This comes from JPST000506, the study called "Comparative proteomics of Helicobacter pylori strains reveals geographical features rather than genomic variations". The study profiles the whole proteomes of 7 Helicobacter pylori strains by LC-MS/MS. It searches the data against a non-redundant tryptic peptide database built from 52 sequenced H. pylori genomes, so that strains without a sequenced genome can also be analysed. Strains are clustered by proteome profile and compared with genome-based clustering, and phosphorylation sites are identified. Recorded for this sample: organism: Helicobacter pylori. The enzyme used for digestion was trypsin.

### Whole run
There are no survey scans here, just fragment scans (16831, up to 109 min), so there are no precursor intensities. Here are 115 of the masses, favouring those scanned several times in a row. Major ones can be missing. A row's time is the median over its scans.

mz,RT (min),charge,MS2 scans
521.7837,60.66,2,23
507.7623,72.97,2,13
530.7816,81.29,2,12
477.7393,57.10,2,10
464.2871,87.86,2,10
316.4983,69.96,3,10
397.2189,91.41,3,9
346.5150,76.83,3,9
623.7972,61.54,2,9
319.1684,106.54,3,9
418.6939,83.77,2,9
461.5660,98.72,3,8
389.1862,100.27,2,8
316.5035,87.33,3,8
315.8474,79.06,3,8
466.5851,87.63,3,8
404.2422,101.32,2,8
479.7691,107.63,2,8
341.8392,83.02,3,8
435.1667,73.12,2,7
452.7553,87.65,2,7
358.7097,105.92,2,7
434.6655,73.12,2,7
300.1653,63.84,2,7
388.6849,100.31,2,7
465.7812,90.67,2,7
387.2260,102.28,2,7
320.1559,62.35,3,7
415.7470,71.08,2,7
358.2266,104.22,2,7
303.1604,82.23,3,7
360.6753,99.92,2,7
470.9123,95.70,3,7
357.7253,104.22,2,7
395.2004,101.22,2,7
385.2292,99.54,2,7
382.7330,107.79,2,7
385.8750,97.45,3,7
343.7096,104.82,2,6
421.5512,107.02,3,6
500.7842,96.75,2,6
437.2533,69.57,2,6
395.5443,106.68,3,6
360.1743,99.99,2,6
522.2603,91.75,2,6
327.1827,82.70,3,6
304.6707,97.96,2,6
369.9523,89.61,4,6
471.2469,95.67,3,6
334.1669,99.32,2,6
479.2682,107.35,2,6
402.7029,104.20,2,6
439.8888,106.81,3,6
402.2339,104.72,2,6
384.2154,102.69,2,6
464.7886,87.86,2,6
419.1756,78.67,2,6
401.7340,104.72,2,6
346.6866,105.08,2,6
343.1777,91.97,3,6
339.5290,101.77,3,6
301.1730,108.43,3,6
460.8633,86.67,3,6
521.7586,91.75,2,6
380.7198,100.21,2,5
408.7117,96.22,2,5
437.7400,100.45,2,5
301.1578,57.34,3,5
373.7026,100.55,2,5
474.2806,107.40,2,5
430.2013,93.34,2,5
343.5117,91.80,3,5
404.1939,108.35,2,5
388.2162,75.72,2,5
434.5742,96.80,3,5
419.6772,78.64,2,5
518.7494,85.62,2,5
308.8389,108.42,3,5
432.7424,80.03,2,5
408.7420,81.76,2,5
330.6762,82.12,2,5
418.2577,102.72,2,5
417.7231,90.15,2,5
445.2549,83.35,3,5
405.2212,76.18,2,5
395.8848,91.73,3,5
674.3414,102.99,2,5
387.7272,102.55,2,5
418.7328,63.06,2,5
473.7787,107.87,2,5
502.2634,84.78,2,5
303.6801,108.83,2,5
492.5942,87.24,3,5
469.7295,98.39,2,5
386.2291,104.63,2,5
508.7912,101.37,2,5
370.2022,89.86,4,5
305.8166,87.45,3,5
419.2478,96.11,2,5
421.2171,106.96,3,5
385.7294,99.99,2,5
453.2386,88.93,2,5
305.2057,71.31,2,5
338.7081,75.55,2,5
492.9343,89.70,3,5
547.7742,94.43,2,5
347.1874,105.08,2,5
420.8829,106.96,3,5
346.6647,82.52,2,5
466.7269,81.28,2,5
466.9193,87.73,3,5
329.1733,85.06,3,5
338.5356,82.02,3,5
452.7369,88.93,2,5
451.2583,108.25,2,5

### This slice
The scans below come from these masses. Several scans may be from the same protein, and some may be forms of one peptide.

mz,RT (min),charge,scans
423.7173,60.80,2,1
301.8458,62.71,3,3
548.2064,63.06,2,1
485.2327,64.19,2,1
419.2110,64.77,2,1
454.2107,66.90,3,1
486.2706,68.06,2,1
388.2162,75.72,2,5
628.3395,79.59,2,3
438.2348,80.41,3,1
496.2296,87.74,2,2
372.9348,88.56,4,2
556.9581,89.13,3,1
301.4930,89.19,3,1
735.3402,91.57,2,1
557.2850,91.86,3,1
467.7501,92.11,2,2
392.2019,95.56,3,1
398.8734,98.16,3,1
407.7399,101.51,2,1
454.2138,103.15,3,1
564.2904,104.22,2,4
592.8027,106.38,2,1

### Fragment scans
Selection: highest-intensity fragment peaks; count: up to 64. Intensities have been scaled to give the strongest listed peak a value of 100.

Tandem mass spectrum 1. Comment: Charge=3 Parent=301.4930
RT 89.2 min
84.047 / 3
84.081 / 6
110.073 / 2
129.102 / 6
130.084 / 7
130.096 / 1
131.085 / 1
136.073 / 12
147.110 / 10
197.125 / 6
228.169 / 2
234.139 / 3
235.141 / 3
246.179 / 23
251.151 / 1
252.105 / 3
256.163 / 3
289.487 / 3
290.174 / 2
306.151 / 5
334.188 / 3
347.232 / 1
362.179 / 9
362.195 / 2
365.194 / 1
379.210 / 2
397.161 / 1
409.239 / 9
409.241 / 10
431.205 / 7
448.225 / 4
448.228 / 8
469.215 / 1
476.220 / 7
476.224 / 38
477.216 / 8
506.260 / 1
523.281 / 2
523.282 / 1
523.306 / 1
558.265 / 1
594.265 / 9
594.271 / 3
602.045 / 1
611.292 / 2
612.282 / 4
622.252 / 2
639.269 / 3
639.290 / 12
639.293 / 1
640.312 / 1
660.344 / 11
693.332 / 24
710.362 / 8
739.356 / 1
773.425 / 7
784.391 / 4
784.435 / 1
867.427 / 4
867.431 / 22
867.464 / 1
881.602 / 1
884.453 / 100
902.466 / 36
Ion assignments:
84.08: K-NH3 immonium
129.10: y1-H2O
130.08: y1-NH3
136.07: Y immonium
147.11: y1
228.17: y2-H2O
246.18: y2
362.18: b3-H2O
409.24: y3
476.22: b4-H2O
506.26: y4-NH3
523.28: y4
660.34: y5
773.43: y6
902.47: precursor
Match: ELHNYVK
Chance of being right: 99%
Next best: none
Source protein: a variant or close relative of Thiol:disulfide interchange protein (EGV97_06740, A0A4Y4XIH2)

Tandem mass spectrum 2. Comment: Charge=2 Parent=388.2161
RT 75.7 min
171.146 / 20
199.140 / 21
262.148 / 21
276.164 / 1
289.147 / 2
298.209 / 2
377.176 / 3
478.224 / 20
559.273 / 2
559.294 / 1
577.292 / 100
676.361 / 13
Ion assignments:
171.15: a2
199.14: b2
262.15: y2
289.15: y5 2+
298.21: b3
377.18: y3
478.22: y4
559.29: y5-H2O
577.29: y5
676.36: y6
Match: VVVTDSR
Chance of being right: 99%
Next best: none
Source protein: Small ribosomal subunit protein bS16 (rpsP, P56023)

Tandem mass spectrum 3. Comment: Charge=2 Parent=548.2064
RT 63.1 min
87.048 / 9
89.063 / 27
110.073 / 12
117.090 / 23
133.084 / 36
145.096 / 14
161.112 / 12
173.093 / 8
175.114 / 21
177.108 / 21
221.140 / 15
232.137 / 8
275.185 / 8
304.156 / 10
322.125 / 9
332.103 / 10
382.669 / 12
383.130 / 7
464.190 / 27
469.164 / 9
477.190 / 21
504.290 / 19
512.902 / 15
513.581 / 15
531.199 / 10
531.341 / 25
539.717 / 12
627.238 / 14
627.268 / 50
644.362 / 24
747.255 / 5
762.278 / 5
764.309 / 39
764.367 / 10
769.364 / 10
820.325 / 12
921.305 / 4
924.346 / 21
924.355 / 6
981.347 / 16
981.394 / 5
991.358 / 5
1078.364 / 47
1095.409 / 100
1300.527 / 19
Ion assignments:
110.07: H immonium
304.16: y2
332.10: b3
464.19: y3
469.16: b4
764.31: y5
921.31: b7
924.35: y6
981.35: y7
1095.41: precursor
Match: NGC[+57.0215]HYC[+57.0215]ER
Chance of being right: 99%
Next best: none
Source protein: Thiol:disulfide interchange protein (EGV97_06740, A0A4Y4XIH2)

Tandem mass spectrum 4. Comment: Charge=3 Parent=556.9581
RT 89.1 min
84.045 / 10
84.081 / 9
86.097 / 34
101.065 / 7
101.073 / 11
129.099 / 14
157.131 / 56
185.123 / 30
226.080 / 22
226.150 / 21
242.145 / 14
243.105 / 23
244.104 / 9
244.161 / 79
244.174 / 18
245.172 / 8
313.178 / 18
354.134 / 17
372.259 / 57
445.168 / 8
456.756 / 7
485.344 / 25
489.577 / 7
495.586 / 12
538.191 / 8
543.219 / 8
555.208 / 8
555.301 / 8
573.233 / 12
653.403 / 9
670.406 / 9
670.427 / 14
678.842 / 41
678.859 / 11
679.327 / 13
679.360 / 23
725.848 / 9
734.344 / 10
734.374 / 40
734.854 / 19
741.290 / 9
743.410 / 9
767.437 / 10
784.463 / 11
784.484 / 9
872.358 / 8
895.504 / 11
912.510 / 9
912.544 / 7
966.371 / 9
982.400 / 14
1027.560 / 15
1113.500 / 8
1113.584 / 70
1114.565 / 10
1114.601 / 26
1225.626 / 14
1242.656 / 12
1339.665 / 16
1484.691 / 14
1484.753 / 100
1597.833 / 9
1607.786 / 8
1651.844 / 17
Ion assignments:
84.05: Q-NH3 immonium
84.08: K-NH3 immonium
86.10: L/I immonium
157.13: a2
244.16: y2
372.26: y3
445.17: int. NQSD
485.34: y4
495.59: y13 3+
653.40: y6-NH3
670.43: y6
678.84: y12 2+
734.37: y13-NH3 2+
767.44: y7-NH3
784.46: y7
895.50: y8-NH3
912.51: y8
1027.56: y9
1113.50: b10
1114.60: y10
1225.63: y11-NH3
1242.66: y11
1339.67: y12-NH3
1484.75: y13
1597.83: y14
Match: ALQNQSDQNNAIKPK
Chance of being right: 99%
Next best: none
Source protein: SurA protein (B0X64_04930, A0A4Y4XKU2)

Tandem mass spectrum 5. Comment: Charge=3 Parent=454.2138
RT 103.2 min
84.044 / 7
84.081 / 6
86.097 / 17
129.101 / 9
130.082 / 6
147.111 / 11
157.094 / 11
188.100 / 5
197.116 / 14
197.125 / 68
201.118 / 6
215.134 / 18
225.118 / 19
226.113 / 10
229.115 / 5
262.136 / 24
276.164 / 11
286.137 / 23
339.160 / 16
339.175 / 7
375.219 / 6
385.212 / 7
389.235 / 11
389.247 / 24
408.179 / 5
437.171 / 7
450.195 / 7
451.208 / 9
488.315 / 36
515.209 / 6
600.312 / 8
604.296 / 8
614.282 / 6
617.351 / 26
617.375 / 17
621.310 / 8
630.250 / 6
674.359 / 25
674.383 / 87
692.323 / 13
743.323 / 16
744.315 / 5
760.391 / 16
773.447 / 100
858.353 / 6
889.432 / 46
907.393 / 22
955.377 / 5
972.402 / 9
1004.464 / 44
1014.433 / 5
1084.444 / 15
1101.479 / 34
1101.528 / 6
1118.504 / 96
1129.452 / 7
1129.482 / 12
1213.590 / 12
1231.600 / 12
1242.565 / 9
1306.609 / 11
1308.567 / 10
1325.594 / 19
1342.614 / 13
Ion assignments:
84.04: E-H2O immonium
84.08: K-NH3 immonium
86.10: L/I immonium
129.10: y1-H2O
147.11: y1
215.13: a2
225.12: b2-H2O
262.14: y2
339.16: b3-H2O
375.22: y3
604.30: y5
760.39: y6
889.43: y7
1004.46: y8
1101.48: y9-NH3
1118.50: y9
1213.59: y10-H2O
1231.60: y10
Match: ELNDERDNIDK
Chance of being right: 99%
Next best: none
Source protein: Thiol:disulfide interchange protein (EGV97_06740, A0A4Y4XIH2)

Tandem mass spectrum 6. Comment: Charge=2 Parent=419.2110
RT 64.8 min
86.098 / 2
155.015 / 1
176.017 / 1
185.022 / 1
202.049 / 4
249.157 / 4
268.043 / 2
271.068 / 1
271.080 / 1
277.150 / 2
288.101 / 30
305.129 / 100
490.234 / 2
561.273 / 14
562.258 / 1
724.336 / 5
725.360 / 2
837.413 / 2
Ion assignments:
86.10: L/I immonium
249.16: a2
277.15: b2
490.23: y4
561.27: y5
724.34: y6
Match: IYASNNR
Chance of being right: 80%
Next best: something else 20%
Source protein: Fibronectin type-III domain-containing protein (B0X56_01120, A0ABD6QYU7), if the peptide is right

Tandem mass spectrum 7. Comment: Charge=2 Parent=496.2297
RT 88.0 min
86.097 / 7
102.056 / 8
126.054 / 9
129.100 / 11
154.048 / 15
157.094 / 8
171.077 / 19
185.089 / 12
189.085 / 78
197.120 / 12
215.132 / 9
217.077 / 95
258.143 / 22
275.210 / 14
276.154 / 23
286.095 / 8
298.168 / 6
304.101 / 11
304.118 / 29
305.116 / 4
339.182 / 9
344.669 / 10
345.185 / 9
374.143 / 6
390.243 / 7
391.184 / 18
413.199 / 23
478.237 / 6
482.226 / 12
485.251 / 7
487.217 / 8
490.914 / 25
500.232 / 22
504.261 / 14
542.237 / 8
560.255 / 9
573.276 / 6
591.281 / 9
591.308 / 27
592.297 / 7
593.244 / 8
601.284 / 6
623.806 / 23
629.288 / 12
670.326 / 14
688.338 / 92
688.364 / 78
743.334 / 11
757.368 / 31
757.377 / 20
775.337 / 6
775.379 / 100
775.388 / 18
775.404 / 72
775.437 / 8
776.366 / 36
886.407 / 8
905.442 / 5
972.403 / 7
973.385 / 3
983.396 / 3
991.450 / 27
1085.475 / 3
Ion assignments:
86.10: L/I immonium
102.06: E immonium
189.09: a2
258.14: y2-H2O
276.15: y2
304.12: b3
391.18: y3
504.26: y4
591.31: y5
601.28: b6
688.36: y6
757.37: y7-H2O
775.38: y7
886.41: y8-H2O
Match: SESPSIDEK
Chance of being right: 99%
Next best: none
Source protein: Ribonucleoside-diphosphate reductase subunit alpha (nrdA, Q9ZLF9)

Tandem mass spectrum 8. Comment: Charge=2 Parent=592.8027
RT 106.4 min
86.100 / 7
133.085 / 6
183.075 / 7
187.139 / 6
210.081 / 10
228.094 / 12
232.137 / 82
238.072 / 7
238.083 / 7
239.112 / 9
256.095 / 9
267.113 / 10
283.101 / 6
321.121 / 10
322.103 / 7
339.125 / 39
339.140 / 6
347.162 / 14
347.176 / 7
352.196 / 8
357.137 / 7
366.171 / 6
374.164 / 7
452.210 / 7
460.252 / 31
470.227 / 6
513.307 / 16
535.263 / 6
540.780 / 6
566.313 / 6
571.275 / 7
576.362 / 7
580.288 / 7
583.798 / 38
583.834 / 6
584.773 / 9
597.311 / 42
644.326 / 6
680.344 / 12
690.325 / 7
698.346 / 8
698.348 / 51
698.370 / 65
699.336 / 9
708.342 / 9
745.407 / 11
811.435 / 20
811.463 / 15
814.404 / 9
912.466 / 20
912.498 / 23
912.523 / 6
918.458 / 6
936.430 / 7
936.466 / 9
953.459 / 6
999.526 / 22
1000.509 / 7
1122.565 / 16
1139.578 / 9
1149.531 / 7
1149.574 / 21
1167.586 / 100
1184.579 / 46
Ion assignments:
232.14: y2
256.10: b2-NH3
347.16: y3
352.20: int. ITH
357.14: b3-NH3
366.17: int. HID
374.16: b3
460.25: y4
470.23: b4-NH3
571.28: b5-NH3
580.29: y5-NH3
583.80: precursor-H2O 2+
597.31: y5
680.34: y6-H2O
698.35: y6
708.34: b6-NH3
811.44: y7
912.50: y8
936.43: b8-NH3
953.46: b8
999.53: y9
Match: [+57.0215]-QSTITHIDGR
Chance of being right: 75%
Next best: something else 25%
Source protein: Large ribosomal subunit protein uL18 (rplR, P56043), if the peptide is right

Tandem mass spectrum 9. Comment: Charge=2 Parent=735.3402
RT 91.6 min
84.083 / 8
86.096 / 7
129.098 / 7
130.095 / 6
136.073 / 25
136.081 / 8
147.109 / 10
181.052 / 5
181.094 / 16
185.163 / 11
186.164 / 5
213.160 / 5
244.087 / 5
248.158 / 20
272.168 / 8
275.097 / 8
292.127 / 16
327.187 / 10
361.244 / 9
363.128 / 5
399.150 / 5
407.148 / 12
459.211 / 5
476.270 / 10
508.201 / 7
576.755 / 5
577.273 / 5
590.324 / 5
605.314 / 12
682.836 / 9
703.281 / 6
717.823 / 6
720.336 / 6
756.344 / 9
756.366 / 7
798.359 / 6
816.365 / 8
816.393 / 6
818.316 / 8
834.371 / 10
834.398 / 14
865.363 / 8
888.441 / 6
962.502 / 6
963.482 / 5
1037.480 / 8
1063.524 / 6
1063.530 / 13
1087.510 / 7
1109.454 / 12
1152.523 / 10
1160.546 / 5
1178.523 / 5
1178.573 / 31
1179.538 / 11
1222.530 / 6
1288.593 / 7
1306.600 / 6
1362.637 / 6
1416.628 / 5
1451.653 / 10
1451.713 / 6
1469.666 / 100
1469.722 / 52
Ion assignments:
86.10: L/I immonium
136.07: Y immonium
147.11: y1
248.16: y2
275.10: b2-NH3
292.13: b2
361.24: y3
407.15: b3
476.27: y4
508.20: b4
605.31: y5
720.34: y6
816.37: y7-H2O
834.37: y7
865.36: b7
1063.52: y9
1109.45: b9
1160.55: y10-H2O
1178.52: y10
1222.53: b10
1288.59: y11-H2O
1306.60: y11
1469.67: precursor
Match: YQDTKNDEDLTK
Chance of being right: 99%
Next best: none
Source protein: Thiol:disulfide interchange protein (EGV97_06740, A0A4Y4XIH2)

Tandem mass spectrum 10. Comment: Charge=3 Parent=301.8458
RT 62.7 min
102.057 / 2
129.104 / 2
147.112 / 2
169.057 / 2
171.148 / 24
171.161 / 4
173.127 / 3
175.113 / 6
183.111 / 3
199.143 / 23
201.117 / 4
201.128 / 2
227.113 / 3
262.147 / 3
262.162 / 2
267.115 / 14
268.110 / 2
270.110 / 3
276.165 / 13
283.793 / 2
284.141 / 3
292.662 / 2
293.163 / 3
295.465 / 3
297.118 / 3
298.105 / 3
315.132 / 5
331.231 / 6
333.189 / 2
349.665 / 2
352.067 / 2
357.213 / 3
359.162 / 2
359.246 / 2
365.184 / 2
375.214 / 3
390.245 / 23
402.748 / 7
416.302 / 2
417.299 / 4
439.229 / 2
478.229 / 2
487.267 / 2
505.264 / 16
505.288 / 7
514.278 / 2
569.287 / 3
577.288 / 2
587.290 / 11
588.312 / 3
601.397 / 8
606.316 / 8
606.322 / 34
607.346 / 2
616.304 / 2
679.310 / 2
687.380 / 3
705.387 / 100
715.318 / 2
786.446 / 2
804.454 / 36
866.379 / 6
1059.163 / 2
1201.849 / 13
Compared with scan 2, the neutral mass is about 128.10 Da heavier. Shared peaks include scan 2's b2. Moved by the same mass: scan 2's y2 to 390.25 (y3 here), y3 to 505.26 (y4 here), y4 to 606.32 (y5 here), y5 to 705.39 (y6 here), y6 to 804.45 (y7 here).
Ion assignments:
147.11: y1
171.15: a2
199.14: b2
390.25: y3
487.27: y4-H2O
505.26: y4
514.28: b5
588.31: y5-H2O
606.32: y5
687.38: y6-H2O
705.39: y6
786.45: y7-H2O
804.45: y7
Match: VVVTDSRK
Chance of being right: 99%
Next best: none
Source protein: Small ribosomal subunit protein bS16 (rpsP, P56023)

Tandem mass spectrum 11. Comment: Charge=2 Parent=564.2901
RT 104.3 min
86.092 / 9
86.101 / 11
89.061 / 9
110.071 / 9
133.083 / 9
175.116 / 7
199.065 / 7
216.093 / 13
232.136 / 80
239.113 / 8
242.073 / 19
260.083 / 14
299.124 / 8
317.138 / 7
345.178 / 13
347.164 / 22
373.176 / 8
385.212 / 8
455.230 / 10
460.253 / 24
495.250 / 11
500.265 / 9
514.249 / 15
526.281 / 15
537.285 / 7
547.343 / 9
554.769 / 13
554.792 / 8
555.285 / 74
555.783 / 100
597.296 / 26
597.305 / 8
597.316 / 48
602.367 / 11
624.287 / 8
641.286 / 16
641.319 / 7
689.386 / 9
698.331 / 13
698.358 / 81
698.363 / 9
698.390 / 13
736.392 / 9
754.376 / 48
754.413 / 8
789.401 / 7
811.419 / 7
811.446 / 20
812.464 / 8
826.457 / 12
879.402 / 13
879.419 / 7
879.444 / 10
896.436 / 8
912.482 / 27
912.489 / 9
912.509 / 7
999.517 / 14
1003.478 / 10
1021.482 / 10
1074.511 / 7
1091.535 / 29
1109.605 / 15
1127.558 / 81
Ion assignments:
110.07: H immonium
175.12: y1
232.14: y2
239.11: int. TH
347.16: y3
460.25: y4
500.27: y9 2+
514.25: b5-NH3
555.29: precursor-H2O 2+
555.78: precursor-NH3 2+
597.31: y5
698.36: y6
811.45: y7
879.42: b8-NH3
896.44: b8
912.49: y8
999.52: y9
Match: QSTITHIDGR
Chance of being right: 99%
Next best: none
Source protein: Large ribosomal subunit protein uL18 (rplR, P56043)

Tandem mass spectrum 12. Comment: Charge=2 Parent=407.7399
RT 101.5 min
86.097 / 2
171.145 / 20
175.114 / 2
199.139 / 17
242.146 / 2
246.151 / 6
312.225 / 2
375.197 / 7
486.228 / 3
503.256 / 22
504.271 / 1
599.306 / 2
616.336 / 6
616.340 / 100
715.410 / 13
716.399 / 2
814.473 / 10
Ion assignments:
86.10: L/I immonium
246.15: y2
312.23: b3
375.20: y3
486.23: y4-NH3
503.26: y4
599.31: y5-NH3
616.34: y5
715.41: y6
814.47: precursor
Match: VVLQEAR
Chance of being right: 99%
Next best: none
Source protein: Biotin synthase (bioB, O25956)

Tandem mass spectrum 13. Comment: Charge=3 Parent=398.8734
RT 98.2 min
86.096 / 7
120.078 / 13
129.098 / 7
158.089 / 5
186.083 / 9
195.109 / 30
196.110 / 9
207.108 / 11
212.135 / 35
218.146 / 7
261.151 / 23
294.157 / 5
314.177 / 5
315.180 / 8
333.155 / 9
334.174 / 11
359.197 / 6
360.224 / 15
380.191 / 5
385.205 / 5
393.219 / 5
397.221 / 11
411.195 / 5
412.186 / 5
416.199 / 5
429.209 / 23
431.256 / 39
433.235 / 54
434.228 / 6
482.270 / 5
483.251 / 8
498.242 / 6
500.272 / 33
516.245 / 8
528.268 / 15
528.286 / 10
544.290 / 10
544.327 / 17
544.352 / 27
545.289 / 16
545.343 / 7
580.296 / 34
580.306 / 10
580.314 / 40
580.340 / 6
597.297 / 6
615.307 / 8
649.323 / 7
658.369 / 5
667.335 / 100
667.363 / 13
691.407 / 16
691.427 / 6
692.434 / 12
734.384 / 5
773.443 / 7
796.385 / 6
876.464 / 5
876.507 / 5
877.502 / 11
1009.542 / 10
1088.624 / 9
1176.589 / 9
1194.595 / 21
Ion assignments:
120.08: F immonium
218.15: y2
334.17: y6 2+
411.20: b4-H2O
412.19: b4-NH3
416.20: b8-H2O 2+
429.21: b4
433.24: y4
516.25: b10-NH3 2+
528.29: b5
580.31: y5
597.30: b6-H2O
615.31: b6
649.32: y6-H2O
667.34: y6
Match: GKNEVSFSQAK
Chance of being right: 99%
Next best: none
Source protein: SurA protein (B0X64_04930, A0A4Y4XKU2)

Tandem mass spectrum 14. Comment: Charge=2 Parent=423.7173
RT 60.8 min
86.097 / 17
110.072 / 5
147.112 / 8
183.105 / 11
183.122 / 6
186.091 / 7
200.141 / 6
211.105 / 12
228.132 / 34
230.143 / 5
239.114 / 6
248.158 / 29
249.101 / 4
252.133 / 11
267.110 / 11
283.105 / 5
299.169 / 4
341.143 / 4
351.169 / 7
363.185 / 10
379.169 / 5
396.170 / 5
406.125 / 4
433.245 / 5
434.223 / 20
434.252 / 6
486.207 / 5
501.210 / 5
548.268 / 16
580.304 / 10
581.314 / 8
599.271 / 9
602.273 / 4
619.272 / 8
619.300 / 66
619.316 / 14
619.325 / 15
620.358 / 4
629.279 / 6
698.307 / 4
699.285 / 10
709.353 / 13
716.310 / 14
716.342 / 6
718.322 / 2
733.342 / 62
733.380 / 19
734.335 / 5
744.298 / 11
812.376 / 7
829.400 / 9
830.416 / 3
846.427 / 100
Ion assignments:
86.10: L/I immonium
147.11: y1
200.14: a2
211.11: b2-NH3
228.13: b2
248.16: y2
299.17: b3
363.19: y3
434.22: y4
548.27: y5
599.27: b6
602.27: y6-NH3
619.30: y6
716.31: y7-NH3
733.34: y7
846.43: precursor
Match: LNANADTK
Chance of being right: 99%
Next best: none
Source protein: Response regulator (F7218_01385, A0A0J8HCK5)

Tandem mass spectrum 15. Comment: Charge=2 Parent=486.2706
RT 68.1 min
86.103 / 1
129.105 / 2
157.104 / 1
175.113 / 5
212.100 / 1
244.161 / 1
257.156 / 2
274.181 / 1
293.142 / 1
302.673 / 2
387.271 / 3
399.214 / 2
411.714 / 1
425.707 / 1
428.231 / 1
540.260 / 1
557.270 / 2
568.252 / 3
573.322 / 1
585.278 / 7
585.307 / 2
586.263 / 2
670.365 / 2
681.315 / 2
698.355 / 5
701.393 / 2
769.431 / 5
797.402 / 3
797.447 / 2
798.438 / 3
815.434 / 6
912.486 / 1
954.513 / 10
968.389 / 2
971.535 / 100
Ion assignments:
257.16: y2-NH3
293.14: b5 2+
387.27: y3
399.21: b3
568.25: b5-NH3
585.28: b5
670.37: a6
698.36: b6
701.39: y6
815.43: y7
971.54: precursor
Match: RNQGEIVR
Chance of being right: 99%
Next best: none
Source protein: Polyphosphate kinase (ppk, A0A7K1NYU7)

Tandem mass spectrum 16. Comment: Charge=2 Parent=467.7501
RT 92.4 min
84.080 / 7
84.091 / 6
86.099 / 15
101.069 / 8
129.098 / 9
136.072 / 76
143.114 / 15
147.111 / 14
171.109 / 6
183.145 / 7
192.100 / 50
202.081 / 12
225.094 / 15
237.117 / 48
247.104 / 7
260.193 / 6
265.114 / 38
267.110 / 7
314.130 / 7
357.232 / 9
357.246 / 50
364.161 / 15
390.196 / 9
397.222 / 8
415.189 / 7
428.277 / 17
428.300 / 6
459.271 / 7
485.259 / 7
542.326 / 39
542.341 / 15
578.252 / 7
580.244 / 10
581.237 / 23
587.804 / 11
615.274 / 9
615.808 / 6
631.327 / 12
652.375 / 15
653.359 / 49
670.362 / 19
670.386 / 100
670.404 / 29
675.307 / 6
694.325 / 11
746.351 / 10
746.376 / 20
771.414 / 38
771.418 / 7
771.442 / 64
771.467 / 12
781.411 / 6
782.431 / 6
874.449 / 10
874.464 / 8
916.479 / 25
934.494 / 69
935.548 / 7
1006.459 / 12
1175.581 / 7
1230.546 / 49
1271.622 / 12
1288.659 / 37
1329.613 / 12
Ion assignments:
84.08: K-NH3 immonium
86.10: L/I immonium
101.07: Q immonium
136.07: Y immonium
147.11: y1
237.12: a2
247.10: b2-H2O
260.19: y2
265.11: b2
357.25: y3
415.19: int. TQNA
428.28: y4
542.33: y5
578.25: b5
653.36: y6-NH3
670.39: y6
675.31: b6
771.44: y7
934.49: precursor
Match: YTQNAPIK
Chance of being right: 99%
Next best: none
Source protein: Protein-export membrane protein SecF (secF, A0AAW8XF72)

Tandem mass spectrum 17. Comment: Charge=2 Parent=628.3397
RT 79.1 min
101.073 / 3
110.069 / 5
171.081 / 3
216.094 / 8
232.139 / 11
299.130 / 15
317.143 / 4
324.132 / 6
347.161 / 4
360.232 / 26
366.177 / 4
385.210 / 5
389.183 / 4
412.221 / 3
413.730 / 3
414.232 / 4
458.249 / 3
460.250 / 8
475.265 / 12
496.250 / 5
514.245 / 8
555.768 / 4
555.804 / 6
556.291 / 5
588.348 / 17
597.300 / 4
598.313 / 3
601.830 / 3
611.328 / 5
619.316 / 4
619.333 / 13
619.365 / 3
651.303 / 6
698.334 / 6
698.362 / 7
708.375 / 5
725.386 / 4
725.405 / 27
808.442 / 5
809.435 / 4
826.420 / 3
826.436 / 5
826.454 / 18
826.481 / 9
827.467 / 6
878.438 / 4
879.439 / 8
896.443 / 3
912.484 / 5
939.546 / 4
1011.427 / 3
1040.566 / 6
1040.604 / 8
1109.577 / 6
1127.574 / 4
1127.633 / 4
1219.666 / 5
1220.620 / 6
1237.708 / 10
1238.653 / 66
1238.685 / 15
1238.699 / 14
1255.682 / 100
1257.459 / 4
Relative to scan 11, this peptide measures about 128.10 Da heavier. Recurring here: that scan's b8. Moved by the same mass: scan 11's y2 to 360.23 (y3 here), y3 to 475.27 (y4 here), y4 to 588.35 (y5 here), y5 to 725.41 (y6 here), y6 to 826.45 (y7 here).
Ion assignments:
101.07: a1
110.07: H immonium
216.09: b2
299.13: b3-H2O
317.14: b3
360.23: y3
366.18: int. HID
412.22: b4-H2O
413.73: y7 2+
475.27: y4
514.25: b5-NH3
555.80: y10-NH3 2+
588.35: y5
619.33: precursor-H2O 2+
651.30: b6-NH3
708.38: y6-NH3
725.41: y6
808.44: y7-H2O
809.44: y7-NH3
826.45: y7
878.44: b8-H2O
896.44: b8
939.55: y8
1040.57: y9
1109.58: b10
1127.63: y10
1255.68: precursor
Match: QSTITHIDGRK
Chance of being right: 99%
Next best: none
Source protein: Large ribosomal subunit protein uL18 (rplR, P56043)

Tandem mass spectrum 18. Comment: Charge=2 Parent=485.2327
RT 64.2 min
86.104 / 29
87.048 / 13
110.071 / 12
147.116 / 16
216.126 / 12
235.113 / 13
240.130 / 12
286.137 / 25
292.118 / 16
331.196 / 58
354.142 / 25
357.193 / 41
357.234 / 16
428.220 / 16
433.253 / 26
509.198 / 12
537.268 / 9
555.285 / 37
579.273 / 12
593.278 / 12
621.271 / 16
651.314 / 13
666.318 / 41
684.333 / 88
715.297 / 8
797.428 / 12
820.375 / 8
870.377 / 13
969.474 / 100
Ion assignments:
110.07: H immonium
286.14: b3
331.20: y3
354.14: int. ESH
537.27: y5-H2O
555.29: y5
621.27: b6-H2O
666.32: y6-H2O
684.33: y6
797.43: y7
Match: DGLESHPSK
Chance of being right: 98%
Next best: none
Source protein: Fibronectin type-III domain-containing protein (B0X56_01120, A0ABD6QYU7)

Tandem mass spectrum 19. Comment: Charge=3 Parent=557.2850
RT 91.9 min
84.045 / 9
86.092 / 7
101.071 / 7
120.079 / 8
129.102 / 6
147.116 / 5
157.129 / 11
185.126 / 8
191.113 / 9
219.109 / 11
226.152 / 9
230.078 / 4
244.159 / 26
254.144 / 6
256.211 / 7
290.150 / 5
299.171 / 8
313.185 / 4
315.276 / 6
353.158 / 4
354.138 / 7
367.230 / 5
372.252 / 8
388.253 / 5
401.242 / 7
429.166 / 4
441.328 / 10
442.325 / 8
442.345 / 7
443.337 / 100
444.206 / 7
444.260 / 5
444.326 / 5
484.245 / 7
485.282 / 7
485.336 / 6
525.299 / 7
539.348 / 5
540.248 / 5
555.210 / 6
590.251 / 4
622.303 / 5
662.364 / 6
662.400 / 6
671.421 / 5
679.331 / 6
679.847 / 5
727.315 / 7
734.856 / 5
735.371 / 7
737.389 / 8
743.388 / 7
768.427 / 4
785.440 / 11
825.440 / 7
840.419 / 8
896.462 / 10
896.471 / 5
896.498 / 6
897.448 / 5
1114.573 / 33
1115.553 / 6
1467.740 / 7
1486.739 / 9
Relative to scan 4, the neutral mass is about 0.98 Da heavier. Recurring here: scan 4's y2, y3 and y4. Shifted by that mass, divided by the ion's charge: scan 4's y7 to 785.44, y12 2+ to 679.33.
Ion assignments:
101.07: Q immonium
129.10: y1-H2O
147.12: y1
157.13: a2
185.13: b2
226.15: y2-H2O
244.16: y2
313.19: b3
372.25: y3
485.34: y4
539.35: y5-NH3
622.30: y11 2+
679.33: y12 2+
734.86: y13-NH3 2+
768.43: y7-NH3
785.44: y7
896.47: y8-NH3
1115.55: y10
Match: ALQNQSDQNN[+0.9840]AIKPK
Chance of being right: 50%
Next best: ALQNQSDQN[+0.9840]NAIKPK 35%; something else 15%
The doubt is over which residue is modified.
Source protein: SurA protein (B0X64_04930, A0A4Y4XKU2)

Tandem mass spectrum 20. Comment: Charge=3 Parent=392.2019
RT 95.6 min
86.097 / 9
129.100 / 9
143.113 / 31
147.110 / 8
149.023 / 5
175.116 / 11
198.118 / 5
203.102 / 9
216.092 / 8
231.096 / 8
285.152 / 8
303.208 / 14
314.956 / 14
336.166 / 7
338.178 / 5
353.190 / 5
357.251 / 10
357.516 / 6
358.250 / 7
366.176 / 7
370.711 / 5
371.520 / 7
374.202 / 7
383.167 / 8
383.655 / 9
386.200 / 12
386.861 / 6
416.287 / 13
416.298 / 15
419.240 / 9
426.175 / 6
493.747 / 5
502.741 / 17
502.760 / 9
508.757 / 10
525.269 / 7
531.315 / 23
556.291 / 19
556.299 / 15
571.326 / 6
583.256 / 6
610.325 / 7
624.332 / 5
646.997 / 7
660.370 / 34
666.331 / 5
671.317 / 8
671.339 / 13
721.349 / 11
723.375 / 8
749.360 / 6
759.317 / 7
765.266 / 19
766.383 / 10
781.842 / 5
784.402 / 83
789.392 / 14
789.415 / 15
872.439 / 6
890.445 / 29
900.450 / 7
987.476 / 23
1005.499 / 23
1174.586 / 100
Ion assignments:
86.10: L/I immonium
175.12: y1
285.15: b2
303.21: y2
386.20: b3
416.30: y3
493.75: y8-H2O 2+
502.76: y8 2+
531.32: y4
660.37: y5
759.32: b6
789.42: y6
872.44: y7-H2O
890.45: y7
987.48: y8-NH3
Match: [+57.0215]-INTEEDIKR
Chance of being right: 85%
Next best: something else 15%
Source protein: Ribonucleoside-diphosphate reductase subunit alpha (nrdA, Q9ZLF9)

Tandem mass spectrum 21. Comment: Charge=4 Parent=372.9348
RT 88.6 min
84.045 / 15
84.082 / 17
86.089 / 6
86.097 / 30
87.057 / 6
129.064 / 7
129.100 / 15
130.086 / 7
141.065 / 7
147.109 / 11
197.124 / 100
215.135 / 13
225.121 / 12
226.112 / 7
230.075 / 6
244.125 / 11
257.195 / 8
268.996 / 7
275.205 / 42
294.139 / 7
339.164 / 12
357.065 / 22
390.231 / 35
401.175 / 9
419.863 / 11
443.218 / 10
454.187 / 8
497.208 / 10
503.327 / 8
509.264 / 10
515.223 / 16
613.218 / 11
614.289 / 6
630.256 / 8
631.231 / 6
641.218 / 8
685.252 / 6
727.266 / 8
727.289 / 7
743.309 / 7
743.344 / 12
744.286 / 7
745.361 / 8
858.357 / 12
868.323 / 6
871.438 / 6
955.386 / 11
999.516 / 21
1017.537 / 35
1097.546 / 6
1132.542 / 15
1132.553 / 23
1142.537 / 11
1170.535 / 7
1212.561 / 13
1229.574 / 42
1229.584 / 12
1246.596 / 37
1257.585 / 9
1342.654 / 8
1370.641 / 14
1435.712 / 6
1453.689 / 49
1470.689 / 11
Compared with scan 5, this peptide measures about 128.09 Da heavier. Shared peaks include scan 5's y1. Moved by the same mass: scan 5's y2 to 390.23 (y3 here), y7 to 1017.54 (y8 here), y8 to 1132.55 (y9 here), y9 to 1246.60 (y10 here).
Ion assignments:
84.05: E-H2O immonium
86.10: L/I immonium
129.10: y1-H2O
130.09: y1-NH3
147.11: y1
215.14: a2
225.12: b2-H2O
257.20: y2-H2O
275.21: y2
339.16: b3-H2O
390.23: y3
401.18: int. DER
454.19: b4-H2O
503.33: y4
509.26: y8 2+
999.52: y8-H2O
1017.54: y8
1132.55: y9
1229.57: y10-NH3
1246.60: y10
1342.65: y11-NH3
Match: ELNDERDNIDKK
Chance of being right: 99%
Next best: none
Source protein: Thiol:disulfide interchange protein (EGV97_06740, A0A4Y4XIH2)

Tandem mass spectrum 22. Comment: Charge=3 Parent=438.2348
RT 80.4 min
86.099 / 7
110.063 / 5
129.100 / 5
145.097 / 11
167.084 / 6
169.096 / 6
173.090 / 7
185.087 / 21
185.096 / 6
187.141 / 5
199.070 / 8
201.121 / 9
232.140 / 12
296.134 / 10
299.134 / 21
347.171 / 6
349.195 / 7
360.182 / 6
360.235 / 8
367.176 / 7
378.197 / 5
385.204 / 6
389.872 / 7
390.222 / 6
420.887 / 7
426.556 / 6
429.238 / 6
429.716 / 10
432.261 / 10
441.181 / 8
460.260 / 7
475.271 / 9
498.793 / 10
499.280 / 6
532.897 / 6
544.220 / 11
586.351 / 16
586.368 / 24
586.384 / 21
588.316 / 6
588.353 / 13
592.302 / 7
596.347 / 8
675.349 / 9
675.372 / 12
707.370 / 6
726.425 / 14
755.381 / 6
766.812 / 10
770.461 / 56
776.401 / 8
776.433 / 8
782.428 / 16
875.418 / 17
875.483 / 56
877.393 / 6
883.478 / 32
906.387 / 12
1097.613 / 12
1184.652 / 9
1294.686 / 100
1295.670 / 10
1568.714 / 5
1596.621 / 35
Against scan 17, the neutral mass is about 57.02 Da heavier. Recurring here: scan 17's y3, y4 and y5. Shifted by that mass: scan 17's y6 to 782.43, y7 to 883.48, y10 to 1184.65.
Ion assignments:
86.10: L/I immonium
199.07: b2-NH3
299.13: b3-H2O
360.24: y3
475.27: y4
498.79: y8 2+
588.35: y5
782.43: y6
883.48: y7
1097.61: y9
1184.65: y10
Match: QSTITH[+57.0215]IDGRK
Chance of being right: 90%
Next best: none
Source protein: Large ribosomal subunit protein uL18 (rplR, P56043)

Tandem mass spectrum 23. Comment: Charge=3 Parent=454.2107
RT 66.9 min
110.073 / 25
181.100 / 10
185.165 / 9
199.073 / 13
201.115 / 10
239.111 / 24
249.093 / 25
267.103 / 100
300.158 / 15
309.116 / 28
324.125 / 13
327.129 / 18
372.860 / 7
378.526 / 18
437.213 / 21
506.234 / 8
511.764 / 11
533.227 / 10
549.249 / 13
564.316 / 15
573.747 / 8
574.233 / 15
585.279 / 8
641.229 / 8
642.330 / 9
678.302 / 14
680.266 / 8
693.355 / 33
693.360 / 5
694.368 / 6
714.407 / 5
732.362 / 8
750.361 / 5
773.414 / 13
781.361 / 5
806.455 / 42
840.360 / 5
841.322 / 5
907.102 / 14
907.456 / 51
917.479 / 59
Ion assignments: no assignments
Match: not identified

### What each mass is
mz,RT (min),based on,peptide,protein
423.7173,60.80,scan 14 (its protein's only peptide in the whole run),LNANADTK,Response regulator (A0A0J8HCK5) (rests on one peptide)
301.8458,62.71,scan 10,VVVTDSRK,rpsP
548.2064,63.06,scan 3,NGC[+57.0215]HYC[+57.0215]ER,Thiol:disulfide interchange protein (A0A4Y4XIH2)
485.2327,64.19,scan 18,DGLESHPSK,Fibronectin type-III domain-containing protein (A0ABD6QYU7)
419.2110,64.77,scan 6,IYASNNR (uncertain),"Fibronectin type-III domain-containing protein (A0ABD6QYU7), if the peptide is right"
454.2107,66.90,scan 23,unlabelled,-
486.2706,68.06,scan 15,RNQGEIVR,ppk
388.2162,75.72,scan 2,VVVTDSR,rpsP
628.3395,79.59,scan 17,QSTITHIDGRK,rplR
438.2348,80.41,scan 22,QSTITH[+57.0215]IDGRK,rplR
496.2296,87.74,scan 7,SESPSIDEK,nrdA
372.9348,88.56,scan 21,ELNDERDNIDKK,Thiol:disulfide interchange protein (A0A4Y4XIH2)
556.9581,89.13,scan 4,ALQNQSDQNNAIKPK,SurA protein (A0A4Y4XKU2)
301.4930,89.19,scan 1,ELHNYVK,a variant or close relative of Thiol:disulfide interchange protein (A0A4Y4XIH2)
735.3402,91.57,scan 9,YQDTKNDEDLTK,Thiol:disulfide interchange protein (A0A4Y4XIH2)
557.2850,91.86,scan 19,ALQNQSDQNN[+0.9840]AIKPK (site uncertain),SurA protein (A0A4Y4XKU2)
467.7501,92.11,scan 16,YTQNAPIK,secF
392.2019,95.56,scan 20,[+57.0215]-INTEEDIKR,nrdA
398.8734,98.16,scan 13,GKNEVSFSQAK,SurA protein (A0A4Y4XKU2)
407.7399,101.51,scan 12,VVLQEAR,bioB
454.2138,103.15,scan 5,ELNDERDNIDK,Thiol:disulfide interchange protein (A0A4Y4XIH2)
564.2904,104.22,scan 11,QSTITHIDGR,rplR
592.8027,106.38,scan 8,[+57.0215]-QSTITHIDGR (uncertain),"rplR, if the peptide is right"

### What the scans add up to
- Scans 1, 3, 5, 9 and 21: 5 peptides of Thiol:disulfide interchange protein (EGV97_06740, A0A4Y4XIH2) or of its close relatives.
- Scans 2 and 10: 2 peptides of Small ribosomal subunit protein bS16 (rpsP, P56023). These scans cover residues 19-26 of its 76 residues.
- Scans 4, 13 and 19: 2 peptides of SurA protein (B0X64_04930, A0A4Y4XKU2). These scans cover residues 104-118 and 367-377 of its 411 residues.
- Scans 7 and 20: 2 peptides of Ribonucleoside-diphosphate reductase subunit alpha (nrdA, Q9ZLF9). These scans cover residues 507-515 and 767-775 of its 788 residues.
- Scans 11, 17 and 22: 2 peptides of Large ribosomal subunit protein uL18 (rplR, P56043). These scans cover residues 53-63 of its 119 residues. Scan 8 may belong here too.